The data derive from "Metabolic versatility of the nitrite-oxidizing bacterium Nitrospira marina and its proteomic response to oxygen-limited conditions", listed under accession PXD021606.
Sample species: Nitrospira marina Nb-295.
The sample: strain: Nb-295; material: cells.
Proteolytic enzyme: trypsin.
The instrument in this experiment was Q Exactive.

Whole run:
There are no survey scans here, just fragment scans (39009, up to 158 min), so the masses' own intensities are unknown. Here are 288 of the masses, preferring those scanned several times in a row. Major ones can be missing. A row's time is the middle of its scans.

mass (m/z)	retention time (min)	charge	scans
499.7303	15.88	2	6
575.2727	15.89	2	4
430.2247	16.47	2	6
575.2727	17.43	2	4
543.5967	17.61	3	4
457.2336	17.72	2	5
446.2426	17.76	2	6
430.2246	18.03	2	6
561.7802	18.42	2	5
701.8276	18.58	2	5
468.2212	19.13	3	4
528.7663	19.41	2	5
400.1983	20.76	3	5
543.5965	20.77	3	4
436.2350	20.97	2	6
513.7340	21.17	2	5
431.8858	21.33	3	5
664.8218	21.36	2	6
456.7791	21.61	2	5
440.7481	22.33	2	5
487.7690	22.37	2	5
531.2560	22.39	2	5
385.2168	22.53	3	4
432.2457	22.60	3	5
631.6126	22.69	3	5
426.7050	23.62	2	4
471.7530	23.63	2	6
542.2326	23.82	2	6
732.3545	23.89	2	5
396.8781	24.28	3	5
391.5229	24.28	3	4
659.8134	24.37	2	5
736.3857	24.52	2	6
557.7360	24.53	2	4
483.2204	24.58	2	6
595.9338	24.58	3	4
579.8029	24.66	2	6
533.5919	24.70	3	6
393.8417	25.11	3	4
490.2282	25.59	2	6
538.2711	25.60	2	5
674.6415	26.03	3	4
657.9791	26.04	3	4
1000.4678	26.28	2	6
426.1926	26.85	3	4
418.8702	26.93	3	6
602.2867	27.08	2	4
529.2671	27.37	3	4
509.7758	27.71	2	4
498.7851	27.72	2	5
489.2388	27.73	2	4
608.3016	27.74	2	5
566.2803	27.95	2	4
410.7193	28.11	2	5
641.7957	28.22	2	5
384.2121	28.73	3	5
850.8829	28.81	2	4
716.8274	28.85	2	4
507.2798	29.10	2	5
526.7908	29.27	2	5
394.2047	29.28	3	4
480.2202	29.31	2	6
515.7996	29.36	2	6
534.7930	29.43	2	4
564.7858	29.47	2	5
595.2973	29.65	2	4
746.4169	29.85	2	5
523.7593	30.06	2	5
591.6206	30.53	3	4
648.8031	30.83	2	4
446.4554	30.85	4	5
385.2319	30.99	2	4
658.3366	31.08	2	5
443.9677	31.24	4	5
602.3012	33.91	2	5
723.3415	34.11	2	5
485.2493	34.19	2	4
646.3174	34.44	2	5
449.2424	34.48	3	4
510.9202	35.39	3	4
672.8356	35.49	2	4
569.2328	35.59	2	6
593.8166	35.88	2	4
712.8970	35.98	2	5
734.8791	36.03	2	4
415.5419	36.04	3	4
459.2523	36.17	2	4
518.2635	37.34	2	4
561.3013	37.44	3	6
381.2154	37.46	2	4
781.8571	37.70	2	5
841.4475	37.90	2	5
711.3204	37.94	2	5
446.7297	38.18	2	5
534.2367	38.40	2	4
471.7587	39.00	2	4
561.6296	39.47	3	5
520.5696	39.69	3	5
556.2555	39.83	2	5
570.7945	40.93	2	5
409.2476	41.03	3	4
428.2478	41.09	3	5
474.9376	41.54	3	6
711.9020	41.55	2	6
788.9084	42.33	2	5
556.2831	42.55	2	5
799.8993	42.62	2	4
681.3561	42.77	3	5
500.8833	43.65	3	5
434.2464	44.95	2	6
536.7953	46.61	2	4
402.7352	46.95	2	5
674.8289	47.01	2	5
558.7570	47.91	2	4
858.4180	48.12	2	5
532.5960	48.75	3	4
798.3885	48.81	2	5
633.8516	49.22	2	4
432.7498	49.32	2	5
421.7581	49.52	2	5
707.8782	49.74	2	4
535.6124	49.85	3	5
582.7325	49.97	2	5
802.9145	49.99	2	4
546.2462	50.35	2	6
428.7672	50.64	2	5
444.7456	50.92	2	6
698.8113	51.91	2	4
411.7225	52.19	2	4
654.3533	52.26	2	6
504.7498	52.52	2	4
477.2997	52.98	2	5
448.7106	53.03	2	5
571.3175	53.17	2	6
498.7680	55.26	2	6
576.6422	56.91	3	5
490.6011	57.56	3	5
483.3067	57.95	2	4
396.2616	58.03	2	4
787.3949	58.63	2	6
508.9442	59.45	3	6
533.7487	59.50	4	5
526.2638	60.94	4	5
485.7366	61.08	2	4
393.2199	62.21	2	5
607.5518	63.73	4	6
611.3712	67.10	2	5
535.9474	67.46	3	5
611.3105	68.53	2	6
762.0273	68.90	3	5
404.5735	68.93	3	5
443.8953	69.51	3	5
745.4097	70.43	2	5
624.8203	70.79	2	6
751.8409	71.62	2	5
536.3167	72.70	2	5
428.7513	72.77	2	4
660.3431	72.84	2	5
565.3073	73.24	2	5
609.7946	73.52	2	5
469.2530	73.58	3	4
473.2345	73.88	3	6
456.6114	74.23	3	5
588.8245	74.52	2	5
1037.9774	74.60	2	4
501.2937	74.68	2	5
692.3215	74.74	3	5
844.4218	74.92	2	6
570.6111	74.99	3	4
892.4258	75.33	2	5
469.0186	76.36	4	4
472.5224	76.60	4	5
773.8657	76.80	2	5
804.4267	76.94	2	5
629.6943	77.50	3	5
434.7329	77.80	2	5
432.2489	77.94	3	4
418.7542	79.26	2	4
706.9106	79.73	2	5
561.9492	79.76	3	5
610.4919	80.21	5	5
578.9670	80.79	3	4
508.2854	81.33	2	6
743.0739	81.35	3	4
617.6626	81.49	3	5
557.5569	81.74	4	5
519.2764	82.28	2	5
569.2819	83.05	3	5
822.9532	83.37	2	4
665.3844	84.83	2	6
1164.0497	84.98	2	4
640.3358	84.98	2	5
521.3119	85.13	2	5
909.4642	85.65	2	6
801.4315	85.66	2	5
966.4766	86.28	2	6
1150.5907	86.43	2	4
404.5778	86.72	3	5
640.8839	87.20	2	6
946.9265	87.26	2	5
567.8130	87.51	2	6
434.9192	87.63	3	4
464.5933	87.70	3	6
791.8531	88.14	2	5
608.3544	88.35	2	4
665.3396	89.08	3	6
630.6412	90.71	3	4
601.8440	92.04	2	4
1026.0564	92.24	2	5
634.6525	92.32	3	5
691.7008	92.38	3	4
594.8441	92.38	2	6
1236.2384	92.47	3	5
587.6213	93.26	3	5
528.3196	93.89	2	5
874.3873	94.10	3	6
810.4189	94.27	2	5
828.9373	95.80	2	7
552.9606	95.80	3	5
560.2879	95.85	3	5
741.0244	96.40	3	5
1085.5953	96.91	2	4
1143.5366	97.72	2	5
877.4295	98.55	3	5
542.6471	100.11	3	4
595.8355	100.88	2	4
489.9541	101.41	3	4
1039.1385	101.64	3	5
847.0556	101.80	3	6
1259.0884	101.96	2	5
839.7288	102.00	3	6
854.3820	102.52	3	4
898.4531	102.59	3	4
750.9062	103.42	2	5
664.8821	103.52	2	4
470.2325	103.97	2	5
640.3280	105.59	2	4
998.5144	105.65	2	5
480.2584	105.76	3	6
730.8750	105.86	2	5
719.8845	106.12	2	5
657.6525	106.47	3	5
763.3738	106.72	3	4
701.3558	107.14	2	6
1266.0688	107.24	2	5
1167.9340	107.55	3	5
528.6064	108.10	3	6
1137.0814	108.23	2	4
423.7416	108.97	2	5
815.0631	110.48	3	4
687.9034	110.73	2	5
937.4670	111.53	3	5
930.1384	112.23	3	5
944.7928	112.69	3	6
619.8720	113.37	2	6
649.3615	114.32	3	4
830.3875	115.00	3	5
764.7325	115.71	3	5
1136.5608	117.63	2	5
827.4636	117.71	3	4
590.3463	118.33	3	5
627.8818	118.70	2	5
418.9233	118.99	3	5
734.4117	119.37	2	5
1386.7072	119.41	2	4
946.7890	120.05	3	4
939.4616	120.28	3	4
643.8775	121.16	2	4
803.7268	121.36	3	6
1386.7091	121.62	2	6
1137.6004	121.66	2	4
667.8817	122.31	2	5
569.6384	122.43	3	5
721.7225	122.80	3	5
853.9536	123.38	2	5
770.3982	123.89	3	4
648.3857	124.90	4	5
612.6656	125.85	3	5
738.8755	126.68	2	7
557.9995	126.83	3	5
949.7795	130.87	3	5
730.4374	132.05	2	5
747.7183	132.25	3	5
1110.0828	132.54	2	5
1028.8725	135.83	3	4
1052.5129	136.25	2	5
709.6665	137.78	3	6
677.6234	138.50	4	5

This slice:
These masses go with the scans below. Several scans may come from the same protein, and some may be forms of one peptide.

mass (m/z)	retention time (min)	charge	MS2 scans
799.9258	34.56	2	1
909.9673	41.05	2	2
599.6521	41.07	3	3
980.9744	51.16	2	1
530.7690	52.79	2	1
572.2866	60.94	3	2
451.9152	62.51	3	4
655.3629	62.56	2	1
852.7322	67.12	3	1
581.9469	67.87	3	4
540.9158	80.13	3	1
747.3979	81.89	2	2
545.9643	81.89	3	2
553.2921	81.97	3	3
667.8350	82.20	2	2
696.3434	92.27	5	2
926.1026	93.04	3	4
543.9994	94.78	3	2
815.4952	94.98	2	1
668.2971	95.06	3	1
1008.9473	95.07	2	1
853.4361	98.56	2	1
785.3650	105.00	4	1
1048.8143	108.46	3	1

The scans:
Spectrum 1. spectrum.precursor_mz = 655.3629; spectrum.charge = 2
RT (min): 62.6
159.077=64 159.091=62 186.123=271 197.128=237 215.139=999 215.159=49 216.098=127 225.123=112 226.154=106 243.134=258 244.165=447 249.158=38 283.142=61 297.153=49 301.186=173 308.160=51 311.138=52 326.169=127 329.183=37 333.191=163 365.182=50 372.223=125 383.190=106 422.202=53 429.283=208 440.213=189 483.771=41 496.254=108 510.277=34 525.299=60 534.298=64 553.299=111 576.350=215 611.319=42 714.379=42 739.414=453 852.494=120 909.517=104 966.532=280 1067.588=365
Annotation:
215.139,a2
739.414,y6
244.165,y2
1067.588,y10
966.532,y9
186.123,internal GK
243.134,b2
576.350,y5
429.283,y4
440.213,b5-H2O
333.191,internal FGK
326.169,b3-H2O
216.098,internal TGG
852.494,y7
225.123,b2-H2O
553.299,b6-H2O
496.254,internal YFGK
383.190,b4-H2O
226.154,y2-H2O
909.517,y8
534.298,y10^2
159.077,internal TG
283.142,internal YF-CO
311.138,internal YF
483.771,y9^2
329.183,internal LTGG
Putative peptide: ELTGGIYFGKPK (0.99)

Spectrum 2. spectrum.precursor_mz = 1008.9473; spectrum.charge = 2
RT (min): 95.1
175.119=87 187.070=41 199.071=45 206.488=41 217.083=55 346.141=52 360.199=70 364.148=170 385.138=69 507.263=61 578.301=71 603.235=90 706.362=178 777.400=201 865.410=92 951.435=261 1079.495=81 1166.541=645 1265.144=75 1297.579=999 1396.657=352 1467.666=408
Annotation:
1297.579,y13
1166.541,y12
1467.666,y15
1396.657,y14
951.435,y10
777.400,y9
706.362,y8
364.148,internal SEF
603.235,b6-H2O
175.119,y1
1079.495,y11
578.301,y6
360.199,y4
385.138,b4-H2O
507.263,y5
217.083,internal ES
346.141,internal SEF-H2O
199.071,internal ES-H2O
187.070,b2
Putative peptide: GESEFAVMSQC[Propionamide]AGAAFGGAR (0.90)

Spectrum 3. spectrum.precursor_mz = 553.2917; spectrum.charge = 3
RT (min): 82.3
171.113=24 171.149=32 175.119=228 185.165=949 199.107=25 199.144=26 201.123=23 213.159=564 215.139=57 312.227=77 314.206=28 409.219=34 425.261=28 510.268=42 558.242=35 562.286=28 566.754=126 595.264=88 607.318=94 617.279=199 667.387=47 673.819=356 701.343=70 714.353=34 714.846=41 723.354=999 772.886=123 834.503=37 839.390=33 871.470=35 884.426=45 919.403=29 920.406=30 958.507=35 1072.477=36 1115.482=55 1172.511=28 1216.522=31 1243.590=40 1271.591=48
Annotation:
723.354,y12^2
185.165,a2
213.159,b2
673.819,y11^2
175.119,y1
617.279,y10^2
566.754,y9^2
772.886,y13^2
607.318,y5
312.227,b3
215.139,internal IT
1115.482,y9-NH3
884.426,y7
510.268,y4
714.846,y12-NH3^2
558.242,y9-NH3^2
409.219,y3
714.353,y12-H2O^2
171.149,internal VV-CO
1216.522,y10-NH3
314.206,internal VIT
199.144,internal VV
199.107,internal TP
171.113,internal TP-CO
Putative peptide: IVVITPEYNPTAYR with a sodium ion in place of a proton (+21.982 Da); the site is not settled (0.90)

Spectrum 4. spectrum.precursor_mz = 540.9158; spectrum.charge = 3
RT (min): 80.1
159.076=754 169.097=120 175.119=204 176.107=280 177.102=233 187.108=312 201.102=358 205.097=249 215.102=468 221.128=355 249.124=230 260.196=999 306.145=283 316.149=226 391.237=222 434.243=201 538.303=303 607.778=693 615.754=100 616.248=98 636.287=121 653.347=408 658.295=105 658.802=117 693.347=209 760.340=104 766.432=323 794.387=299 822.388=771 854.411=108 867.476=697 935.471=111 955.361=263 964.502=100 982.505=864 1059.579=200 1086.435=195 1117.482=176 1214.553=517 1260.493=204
Annotation:
260.196,y2
159.076,b2
607.778,y10^2
1214.553,y10
538.303,y4
306.145,b3
391.237,y3
1117.482,y9
658.802,y11^2 isotope
658.295,y11^2
760.340,y13^2
Putative peptide: TGFTPGQENEFMIK + a sodium ion in place of a proton (+21.982 Da) (site open) (0.90)

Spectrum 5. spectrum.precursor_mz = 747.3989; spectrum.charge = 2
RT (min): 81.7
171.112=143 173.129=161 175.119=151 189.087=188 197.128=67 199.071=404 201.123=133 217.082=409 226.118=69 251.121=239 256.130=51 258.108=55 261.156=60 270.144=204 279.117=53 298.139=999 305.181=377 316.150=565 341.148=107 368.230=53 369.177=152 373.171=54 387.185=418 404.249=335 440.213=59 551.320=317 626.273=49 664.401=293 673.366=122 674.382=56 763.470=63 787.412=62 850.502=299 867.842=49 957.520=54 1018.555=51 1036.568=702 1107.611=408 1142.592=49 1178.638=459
Annotation: no ion series assigned
Putative peptide: unidentified

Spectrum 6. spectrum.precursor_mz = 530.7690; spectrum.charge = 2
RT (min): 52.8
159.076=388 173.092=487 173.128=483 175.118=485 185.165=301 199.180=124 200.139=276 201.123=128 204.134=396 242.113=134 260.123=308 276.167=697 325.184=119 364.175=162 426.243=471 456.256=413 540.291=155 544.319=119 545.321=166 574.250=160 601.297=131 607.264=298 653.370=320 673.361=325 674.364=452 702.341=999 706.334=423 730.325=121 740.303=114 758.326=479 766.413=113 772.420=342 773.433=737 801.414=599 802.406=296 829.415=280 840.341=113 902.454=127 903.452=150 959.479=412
Annotation:
702.341,y6
801.414,y7
758.326,b7
959.479,y9
204.134,y2
159.076,b2
260.123,b3
242.113,b3-H2O
601.297,y5
902.454,y8
Putative peptide: TGTVTFEVGK with a sodium ion in place of a proton (+21.982 Da); the site is not settled (0.90)

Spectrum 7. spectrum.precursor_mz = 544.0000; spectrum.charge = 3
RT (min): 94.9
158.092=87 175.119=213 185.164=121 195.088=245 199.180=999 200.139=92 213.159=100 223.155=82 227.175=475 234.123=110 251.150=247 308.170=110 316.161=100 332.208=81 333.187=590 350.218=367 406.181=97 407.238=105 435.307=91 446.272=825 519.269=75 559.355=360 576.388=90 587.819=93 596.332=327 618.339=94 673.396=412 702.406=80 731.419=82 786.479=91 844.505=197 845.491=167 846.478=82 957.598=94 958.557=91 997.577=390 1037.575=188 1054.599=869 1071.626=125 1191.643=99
Annotation:
199.180,a2
1054.599,y10
446.272,y4
333.187,y3
227.175,b2
673.396,y6
997.577,y9
350.218,internal VLH
559.355,y5
596.332,y11^2
251.150,internal LH
195.088,internal HG
175.119,y1
844.505,b8
1037.575,y10-NH3
1071.626,b10
185.164,internal LV-CO
308.170,internal LHG
407.238,internal VLHG
213.159,internal LV
316.161,y3-NH3
1191.643,y11
406.181,internal HGPN
957.598,b9
587.819,y11-NH3^2
786.479,y7
576.388,b5
158.092,y1-NH3
223.155,internal LH-CO
702.406,y13^2
Putative peptide: LLVLHGPNLNLLGTR (0.99)

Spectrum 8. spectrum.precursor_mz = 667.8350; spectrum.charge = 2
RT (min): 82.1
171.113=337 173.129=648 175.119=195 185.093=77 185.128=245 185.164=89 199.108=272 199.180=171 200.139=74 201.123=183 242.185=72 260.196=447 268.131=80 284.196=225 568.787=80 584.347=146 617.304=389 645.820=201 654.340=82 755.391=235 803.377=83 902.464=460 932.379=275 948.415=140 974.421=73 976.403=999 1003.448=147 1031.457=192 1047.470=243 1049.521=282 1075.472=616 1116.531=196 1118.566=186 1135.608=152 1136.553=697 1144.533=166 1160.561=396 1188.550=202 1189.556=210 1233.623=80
Annotation:
976.403,b9
1136.553,y10
1075.472,b10
902.464,y8
260.196,y2
1160.561,a11
617.304,y11^2
171.113,a2
1049.521,y9
199.108,b2
1047.470,a10
755.391,y7
1189.556,b11 isotope
1188.550,b11
1118.566,y10-H2O
654.340,y6
268.131,b3-H2O
568.787,y10^2
1233.623,y11
185.093,internal PS
242.185,y2-H2O
Putative peptide: TPSFFTGSEVIK with a sodium ion in place of a proton (+21.982 Da); the site is not settled (0.90)

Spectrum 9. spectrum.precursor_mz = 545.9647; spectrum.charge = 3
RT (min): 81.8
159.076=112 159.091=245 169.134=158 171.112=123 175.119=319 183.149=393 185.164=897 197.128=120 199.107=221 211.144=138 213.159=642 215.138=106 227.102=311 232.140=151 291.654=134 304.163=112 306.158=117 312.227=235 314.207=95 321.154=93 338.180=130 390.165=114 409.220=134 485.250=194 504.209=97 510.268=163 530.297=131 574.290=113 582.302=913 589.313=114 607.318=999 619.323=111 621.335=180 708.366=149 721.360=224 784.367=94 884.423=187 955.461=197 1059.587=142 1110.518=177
Against scan 3, the neutral mass is about 21.98 Da lighter. Recurring here: that scan's b2, b3, y1, y3, y4, y5 and y7.
Annotation:
607.318,y5
185.164,a2
213.159,b2
175.119,y1
227.102,internal PE
312.227,b3
721.360,y6
199.107,internal TP
884.423,y7
1110.518,y9
510.268,y4
409.220,y3
338.180,y2
171.112,internal TP-CO
197.128,internal IT-H2O
589.313,y5-H2O
390.165,internal PEY
304.163,y5^2
215.138,internal IT
504.209,internal PEYN
314.207,internal VIT
321.154,y2-NH3
Putative peptide: IVVITPEYNPTAYR (0.99)

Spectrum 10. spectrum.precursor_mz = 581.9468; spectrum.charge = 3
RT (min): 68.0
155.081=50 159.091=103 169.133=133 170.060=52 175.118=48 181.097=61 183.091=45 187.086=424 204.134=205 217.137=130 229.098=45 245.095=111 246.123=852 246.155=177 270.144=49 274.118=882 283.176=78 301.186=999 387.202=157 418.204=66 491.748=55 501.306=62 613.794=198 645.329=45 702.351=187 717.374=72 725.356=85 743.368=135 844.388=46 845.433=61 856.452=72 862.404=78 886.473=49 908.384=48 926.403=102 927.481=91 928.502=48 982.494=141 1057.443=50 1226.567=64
Annotation:
301.186,y3
274.118,b2
246.123,a2
204.134,y2
613.794,y11^2
387.202,b3
982.494,y9
245.095,internal PM[Oxidation]
159.091,imm. W
283.176,y3-H2O
717.374,y7
501.306,y5
845.433,y8
491.748,y9^2
155.081,internal PG
Putative peptide: SWLMPM[Oxidation]HQTDSLPGK (0.98)

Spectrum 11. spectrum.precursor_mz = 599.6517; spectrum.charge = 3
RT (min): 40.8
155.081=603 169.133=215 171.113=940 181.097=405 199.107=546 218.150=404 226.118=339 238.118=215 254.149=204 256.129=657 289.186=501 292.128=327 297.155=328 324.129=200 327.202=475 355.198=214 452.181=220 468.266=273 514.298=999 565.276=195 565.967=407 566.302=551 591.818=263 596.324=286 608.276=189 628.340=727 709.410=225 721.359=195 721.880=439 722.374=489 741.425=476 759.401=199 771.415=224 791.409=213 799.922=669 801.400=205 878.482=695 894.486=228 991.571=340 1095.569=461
Annotation:
514.298,y5
171.113,a2
628.340,y6
878.482,y8
799.922,y15^2
256.129,b3
155.081,internal PG
566.302,y16^3 isotope
199.107,b2
289.186,y3
741.425,y7
327.202,a4
721.880,y13^2
565.967,y16^3
181.097,b2-H2O
218.150,y2
991.571,y9
226.118,internal PQ
297.155,internal PQA
771.415,y14^2
238.118,b3-H2O
355.198,b4
791.409,y15-NH3^2
254.149,internal PGV
324.129,internal GEH
Putative peptide: TPGVGEHQLHINPQAAK (0.50); or TPGVGEHQIHINPQAAK (0.50)

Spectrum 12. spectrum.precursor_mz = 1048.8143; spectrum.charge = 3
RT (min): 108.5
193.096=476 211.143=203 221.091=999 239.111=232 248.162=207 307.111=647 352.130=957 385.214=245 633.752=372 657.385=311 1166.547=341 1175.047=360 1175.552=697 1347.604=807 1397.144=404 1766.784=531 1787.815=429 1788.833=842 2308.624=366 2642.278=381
Annotation:
221.091,b2
352.130,b3
1788.833,y15 isotope
1347.604,y23^2
1175.552,y20^2 isotope
193.096,a2
1787.815,y15
1397.144,y24^2
1175.047,y20^2
1166.547,y20-NH3^2
385.214,y3
239.111,internal TH
248.162,y2
211.143,internal LP
Putative peptide: GYMVSEEPDVHLPLALC[Carbamidomethyl]C[Carbamidomethyl]DGFFVTHTK with a sodium ion in place of a proton (+21.982 Da) (unlocalised) (0.40)

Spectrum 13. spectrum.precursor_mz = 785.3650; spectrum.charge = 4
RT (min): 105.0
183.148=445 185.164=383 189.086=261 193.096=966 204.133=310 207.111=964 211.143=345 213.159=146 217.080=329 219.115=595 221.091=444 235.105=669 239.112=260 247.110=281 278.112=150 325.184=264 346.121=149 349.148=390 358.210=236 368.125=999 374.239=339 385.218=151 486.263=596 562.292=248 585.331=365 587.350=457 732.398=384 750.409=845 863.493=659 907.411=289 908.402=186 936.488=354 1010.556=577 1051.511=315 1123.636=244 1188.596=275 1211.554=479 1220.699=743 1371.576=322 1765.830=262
Annotation:
368.125,b3
193.096,a2
486.263,y4
1211.554,y10
221.091,b2
732.398,y6
585.331,y5
936.488,y8
1371.576,y11
1051.511,y9
1765.830,y15
562.292,internal PDVHL
385.218,y3
346.121,internal SEE
Putative peptide: GYM[Oxidation]VSEEPDVHLPLALC[Carbamidomethyl]C[Carbamidomethyl]DGFFVTHTK (0.90)

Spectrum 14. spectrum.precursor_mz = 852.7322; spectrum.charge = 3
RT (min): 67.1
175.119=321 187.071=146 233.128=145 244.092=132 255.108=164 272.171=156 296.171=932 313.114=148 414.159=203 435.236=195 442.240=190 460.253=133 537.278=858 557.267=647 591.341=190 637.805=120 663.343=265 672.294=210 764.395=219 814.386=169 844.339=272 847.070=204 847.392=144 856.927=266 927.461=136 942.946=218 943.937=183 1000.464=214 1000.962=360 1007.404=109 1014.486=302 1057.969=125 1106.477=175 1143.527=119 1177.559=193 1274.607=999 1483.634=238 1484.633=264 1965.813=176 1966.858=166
Annotation:
296.171,y4^2
537.278,y9^2
557.267,b5
1000.962,y17^2 isotope
175.119,y1
844.339,b8
856.927,y14^2
1484.633,b13 isotope
1483.634,b13
942.946,y16^2
1000.464,y17^2
672.294,b6
414.159,b8-NH3^2
435.236,y3
591.341,y4
442.240,b4
1106.477,b10
814.386,y21^3
255.108,b2-NH3
1057.969,y18^2
1007.404,b9
Putative peptide: DRGIN[Deamidated]DGDYVYVDGNPVDRPYR (0.90)

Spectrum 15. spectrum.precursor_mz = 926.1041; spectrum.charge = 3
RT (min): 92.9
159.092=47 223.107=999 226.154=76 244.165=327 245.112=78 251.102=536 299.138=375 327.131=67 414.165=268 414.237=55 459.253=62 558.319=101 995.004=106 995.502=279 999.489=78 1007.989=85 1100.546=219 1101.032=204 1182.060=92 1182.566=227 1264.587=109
Annotation:
223.107,a2
251.102,b2
299.138,internal YY-CO
244.165,y2
414.165,b3
1182.566,y21^2 isotope
1100.546,y20^2
558.319,y5
1182.060,y21^2
226.154,y2-H2O
327.131,internal YY
459.253,y4
159.092,imm. W
Putative peptide: SYYYGEEVGYWNHGDTALIVNTPK (0.90)

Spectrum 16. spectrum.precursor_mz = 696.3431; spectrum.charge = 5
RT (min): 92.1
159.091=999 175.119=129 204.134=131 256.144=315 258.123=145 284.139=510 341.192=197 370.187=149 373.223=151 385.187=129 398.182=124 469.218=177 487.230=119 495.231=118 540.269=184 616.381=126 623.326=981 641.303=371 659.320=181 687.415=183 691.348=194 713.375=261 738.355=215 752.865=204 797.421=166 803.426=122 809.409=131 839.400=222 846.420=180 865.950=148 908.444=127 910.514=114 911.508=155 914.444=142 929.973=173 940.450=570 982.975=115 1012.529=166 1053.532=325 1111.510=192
Annotation:
159.091,imm. W
623.326,y6
940.450,y9
284.139,internal PW
1053.532,y10
256.144,internal PW-CO
839.400,y8
738.355,y7
341.192,y3
204.134,y2
385.187,internal TPW
398.182,b4-H2O
Putative peptide: AGTWTATPWSGAGLAVHTGEDPFNITTDPNAHGK (0.30); or AGTWTATPWSGAGIAVHTGEDPFNITTDPNAHGK (0.30)

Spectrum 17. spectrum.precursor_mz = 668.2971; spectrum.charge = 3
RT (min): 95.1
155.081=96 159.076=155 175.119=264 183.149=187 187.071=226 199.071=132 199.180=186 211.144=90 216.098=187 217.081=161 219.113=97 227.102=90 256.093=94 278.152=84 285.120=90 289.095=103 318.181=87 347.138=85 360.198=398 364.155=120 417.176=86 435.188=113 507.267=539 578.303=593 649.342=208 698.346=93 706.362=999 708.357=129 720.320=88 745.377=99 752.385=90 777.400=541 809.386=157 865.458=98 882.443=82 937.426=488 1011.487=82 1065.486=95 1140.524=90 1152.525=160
Against scan 2, the neutral mass is about 14.01 Da lighter. The peaks in common include that scan's b2, y1, y4, y5, y6, y8 and y9. Shifted by that mass: scan 2's y10 to 937.426, y11 to 1065.486, y12 to 1152.525.
Annotation:
706.362,y8
578.303,y6
777.400,y9
507.267,y5
937.426,y10
360.198,y4
175.119,y1
187.071,b2
649.342,y7
216.098,internal SQ
217.081,internal ES
1152.525,y12
159.076,a2
199.071,internal ES-H2O
435.188,internal SEFA
289.095,internal QC[Carbamidomethyl]
219.113,internal FA
1065.486,y11
256.093,b3-H2O
720.320,b7
318.181,internal FAV
347.138,internal MSQ
Putative peptide: GESEFAVMSQC[Carbamidomethyl]AGAAFGGAR (0.99)

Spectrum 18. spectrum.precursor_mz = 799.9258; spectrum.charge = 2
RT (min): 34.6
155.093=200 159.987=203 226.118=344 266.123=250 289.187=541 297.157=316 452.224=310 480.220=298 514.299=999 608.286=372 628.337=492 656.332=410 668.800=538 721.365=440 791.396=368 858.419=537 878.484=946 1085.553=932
Annotation:
514.299,y5
878.484,y8
1085.553,b10
289.187,y3
858.419,b8
628.337,y6
721.365,b7
608.286,b6
226.118,internal PQ
297.157,internal PQA
452.224,a5
480.220,b5
266.123,internal HQ
Putative peptide: GVGEHQLHINPQAAK (0.50); or GVGEHQIHINPQAAK (0.50)

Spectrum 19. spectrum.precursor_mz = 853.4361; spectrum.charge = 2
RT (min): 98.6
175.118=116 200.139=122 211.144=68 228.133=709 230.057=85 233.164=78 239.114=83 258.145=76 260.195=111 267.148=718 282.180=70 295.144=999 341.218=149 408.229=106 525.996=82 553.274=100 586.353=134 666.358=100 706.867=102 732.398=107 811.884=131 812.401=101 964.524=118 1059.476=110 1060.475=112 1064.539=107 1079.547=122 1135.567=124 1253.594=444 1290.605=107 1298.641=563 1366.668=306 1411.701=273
Annotation:
295.144,b2
267.148,a2
228.133,internal NL
1298.641,y11
1411.701,y12
586.353,y5
1135.567,y10
200.139,internal NL-CO
260.195,y2
1064.539,y9
408.229,b3
553.274,b4-H2O
Putative peptide: FFLYADNLNPTQLK with a sodium ion in place of a proton (+21.982 Da) (unlocalised) (0.40)

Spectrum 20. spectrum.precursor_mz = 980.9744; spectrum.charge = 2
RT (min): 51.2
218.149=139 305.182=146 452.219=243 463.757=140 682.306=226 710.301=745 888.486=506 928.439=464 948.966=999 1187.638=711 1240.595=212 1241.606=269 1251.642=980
Annotation:
1251.642,y12
710.301,b7
1187.638,y12-CH4SO
452.219,y4
682.306,a7
305.182,y3
218.149,y2
Putative peptide: AMGGQQHPVLGNYGVM[Oxidation]SAK (0.60)

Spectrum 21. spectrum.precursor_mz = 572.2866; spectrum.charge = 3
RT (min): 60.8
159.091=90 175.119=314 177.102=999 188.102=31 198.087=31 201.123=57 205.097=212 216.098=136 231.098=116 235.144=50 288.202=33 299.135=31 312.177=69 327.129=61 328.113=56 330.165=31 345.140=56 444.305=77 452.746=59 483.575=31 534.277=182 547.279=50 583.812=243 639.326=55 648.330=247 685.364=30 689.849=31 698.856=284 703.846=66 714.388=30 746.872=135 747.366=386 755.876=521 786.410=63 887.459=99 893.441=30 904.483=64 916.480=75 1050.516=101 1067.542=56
Annotation:
177.102,a2
755.876,y12^2
747.366,y12-NH3^2
175.119,y1
698.856,y11^2
648.330,y10^2
583.812,y9^2
205.097,b2
534.277,y8^2
216.098,internal NT
746.872,y12-H2O^2
231.098,internal TE
1050.516,y8-NH3
887.459,y7-NH3
444.305,y3
904.483,y7
786.410,y6-NH3
327.129,internal NTE-H2O
452.746,y7^2
1067.542,y8
345.140,internal NTE
639.326,y10-H2O^2
188.102,internal NT-CO
689.849,y11-H2O^2
330.165,internal TEV
198.087,internal NT-H2O
685.364,y5-NH3
Putative peptide: GFNTEVYTTEEIRR (0.99)

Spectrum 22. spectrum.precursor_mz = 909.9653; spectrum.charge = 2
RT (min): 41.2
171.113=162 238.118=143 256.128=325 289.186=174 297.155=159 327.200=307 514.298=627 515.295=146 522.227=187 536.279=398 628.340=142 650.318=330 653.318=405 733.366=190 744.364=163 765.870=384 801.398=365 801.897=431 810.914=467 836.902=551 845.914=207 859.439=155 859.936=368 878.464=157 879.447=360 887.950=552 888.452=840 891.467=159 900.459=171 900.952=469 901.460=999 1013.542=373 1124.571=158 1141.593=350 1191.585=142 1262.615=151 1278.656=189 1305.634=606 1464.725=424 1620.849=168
Annotation: no ion series assigned
Putative peptide: no reliable match

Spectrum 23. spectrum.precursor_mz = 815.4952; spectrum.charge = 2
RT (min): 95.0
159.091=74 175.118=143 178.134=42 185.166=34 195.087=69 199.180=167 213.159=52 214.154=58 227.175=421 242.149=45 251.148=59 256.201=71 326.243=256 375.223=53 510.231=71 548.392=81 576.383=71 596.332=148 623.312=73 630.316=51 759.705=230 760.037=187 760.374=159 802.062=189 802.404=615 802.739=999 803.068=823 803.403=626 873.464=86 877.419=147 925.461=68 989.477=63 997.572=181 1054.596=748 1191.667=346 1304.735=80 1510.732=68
Same neutral mass as scan 7, at another charge and at about the same time. The peaks in common include scan 7's b2, b5, y1, y9, y10, y11 and y11^2.
Annotation:
1054.596,y10
227.175,b2
1191.667,y11
326.243,b3
997.572,y9
199.180,a2
596.332,y11^2
175.118,y1
548.392,a5
1304.735,y12
576.383,b5
Putative peptide: LLVLHGPNLNLLGTR (0.90)

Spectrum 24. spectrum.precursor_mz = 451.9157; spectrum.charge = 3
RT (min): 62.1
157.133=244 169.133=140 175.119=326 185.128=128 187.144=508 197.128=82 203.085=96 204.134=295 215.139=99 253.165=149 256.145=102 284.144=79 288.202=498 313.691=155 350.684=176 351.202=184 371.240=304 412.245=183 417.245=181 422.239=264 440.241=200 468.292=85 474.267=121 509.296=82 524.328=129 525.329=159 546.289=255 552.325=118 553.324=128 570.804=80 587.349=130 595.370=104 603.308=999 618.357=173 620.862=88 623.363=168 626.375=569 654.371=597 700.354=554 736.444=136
Annotation:
603.308,y5
654.371,b5
626.375,a5
288.202,y2
175.119,y1
371.240,b3
546.289,y4
417.245,y3
350.684,y6^2
468.292,b4
Putative peptide: SLR[Methyl]PWPGEEIR (0.65)

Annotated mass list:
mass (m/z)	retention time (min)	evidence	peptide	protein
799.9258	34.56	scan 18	GVGEHQLHINPQAAK (I or L uncertain)	Putative Nitrite oxidoreductase, alpha subunit (A0A0K2GIY8)
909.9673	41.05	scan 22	unknown	-
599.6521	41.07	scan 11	TPGVGEHQLHINPQAAK (I or L uncertain)	Putative Nitrite oxidoreductase, alpha subunit (A0A0K2GIY8)
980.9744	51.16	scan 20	AMGGQQHPVLGNYGVM[Oxidation]SAK (uncertain)	Ubiquinol oxidase (Electrogenic, proton-motive force generating) (A0ABN7LFD5), if the peptide is right
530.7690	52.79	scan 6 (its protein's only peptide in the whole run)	TGTVTFEVGK with a sodium ion in place of a proton (+21.982 Da) (unlocalised)	rplA (rests on one peptide)
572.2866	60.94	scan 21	GFNTEVYTTEEIRR	leuB
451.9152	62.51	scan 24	SLR[Methyl]PWPGEEIR (uncertain)	Pyruvate:ferredoxin oxidoreductase, alpha subunit (A0ABM8QEV7), if the peptide is right
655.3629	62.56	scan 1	ELTGGIYFGKPK	leuB
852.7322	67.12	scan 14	DRGIN[Deamidated]DGDYVYVDGNPVDRPYR	Putative Nitrite oxidoreductase, alpha subunit (A0A0K2GIY8)
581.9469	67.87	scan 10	SWLMPM[Oxidation]HQTDSLPGK	a variant or close relative of Putative Nitrite oxidoreductase, alpha subunit (A0A0K2GIY8)
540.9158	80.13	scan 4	TGFTPGQENEFMIK plus a sodium ion in place of a proton (+21.982 Da), site not determined	Putative Nitrite oxidoreductase, alpha subunit (A0A0K2GIY8)
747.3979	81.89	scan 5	unknown	-
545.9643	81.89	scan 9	IVVITPEYNPTAYR	a variant or close relative of Putative Nitrite oxidoreductase, alpha subunit (A0A0K2GIY8)
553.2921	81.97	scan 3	IVVITPEYNPTAYR, carrying a sodium ion in place of a proton (+21.982 Da) at an undetermined site	a variant or close relative of Putative Nitrite oxidoreductase, alpha subunit (A0A0K2GIY8)
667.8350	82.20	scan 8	TPSFFTGSEVIK, carrying a sodium ion in place of a proton (+21.982 Da) at an undetermined site	a variant or close relative of Pyruvate:ferredoxin oxidoreductase, alpha subunit (A0ABM8QEV7)
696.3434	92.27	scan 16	AGTWTATPWSGAGLAVHTGEDPFNITTDPNAHGK (only a guess)	Putative Nitrite oxidoreductase, alpha subunit (A0A0K2GIY8), if the peptide is right
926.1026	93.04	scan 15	SYYYGEEVGYWNHGDTALIVNTPK	Putative Nitrite oxidoreductase, alpha subunit (A0A0K2GIY8)
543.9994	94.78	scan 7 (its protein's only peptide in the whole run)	LLVLHGPNLNLLGTR	aroQ (rests on one peptide)
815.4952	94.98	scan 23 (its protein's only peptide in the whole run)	LLVLHGPNLNLLGTR	aroQ (rests on one peptide)
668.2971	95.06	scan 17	GESEFAVMSQC[Carbamidomethyl]AGAAFGGAR	Pyruvate:ferredoxin oxidoreductase, alpha subunit (A0ABM8QEV7)
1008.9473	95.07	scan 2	GESEFAVMSQC[Propionamide]AGAAFGGAR	Pyruvate:ferredoxin oxidoreductase, alpha subunit (A0ABM8QEV7)
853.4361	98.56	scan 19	FFLYADNLNPTQLK with a sodium ion in place of a proton (+21.982 Da) (unlocalised) (only a guess)	Gamma-glutamylcyclotransferase (A0A0K2GB37), if the peptide is right
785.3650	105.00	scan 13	GYM[Oxidation]VSEEPDVHLPLALC[Carbamidomethyl]C[Carbamidomethyl]DGFFVTHTK	Pyruvate:ferredoxin oxidoreductase, alpha subunit (A0ABM8QEV7)
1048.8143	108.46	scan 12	GYMVSEEPDVHLPLALC[Carbamidomethyl]C[Carbamidomethyl]DGFFVTHTK with a sodium ion in place of a proton (+21.982 Da); the site is not settled (only a guess)	Pyruvate:ferredoxin oxidoreductase, alpha subunit (A0ABM8QEV7), if the peptide is right

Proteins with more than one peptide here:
- Scans 1 and 21: 2 peptides of 3-isopropylmalate dehydrogenase (leuB, D8PC07, Nitrospira defluvii). These scans cover residues 135-146 and 158-171 of its 358 residues.
- Scans 2, 8, 13 and 17: 3 peptides of Pyruvate:ferredoxin oxidoreductase, alpha subunit (NSPZN2_10338, A0ABM8QEV7, Nitrospira defluvii) or of its close relatives. Scans 12 and 24 may belong here too.
- Scans 3, 4, 9, 10, 11, 14, 15 and 18: 7 peptides of Putative Nitrite oxidoreductase, alpha subunit (NITMOv2_4534, A0A0K2GIY8, Nitrospira moscoviensis) or of its close relatives. Scan 16 may belong here too.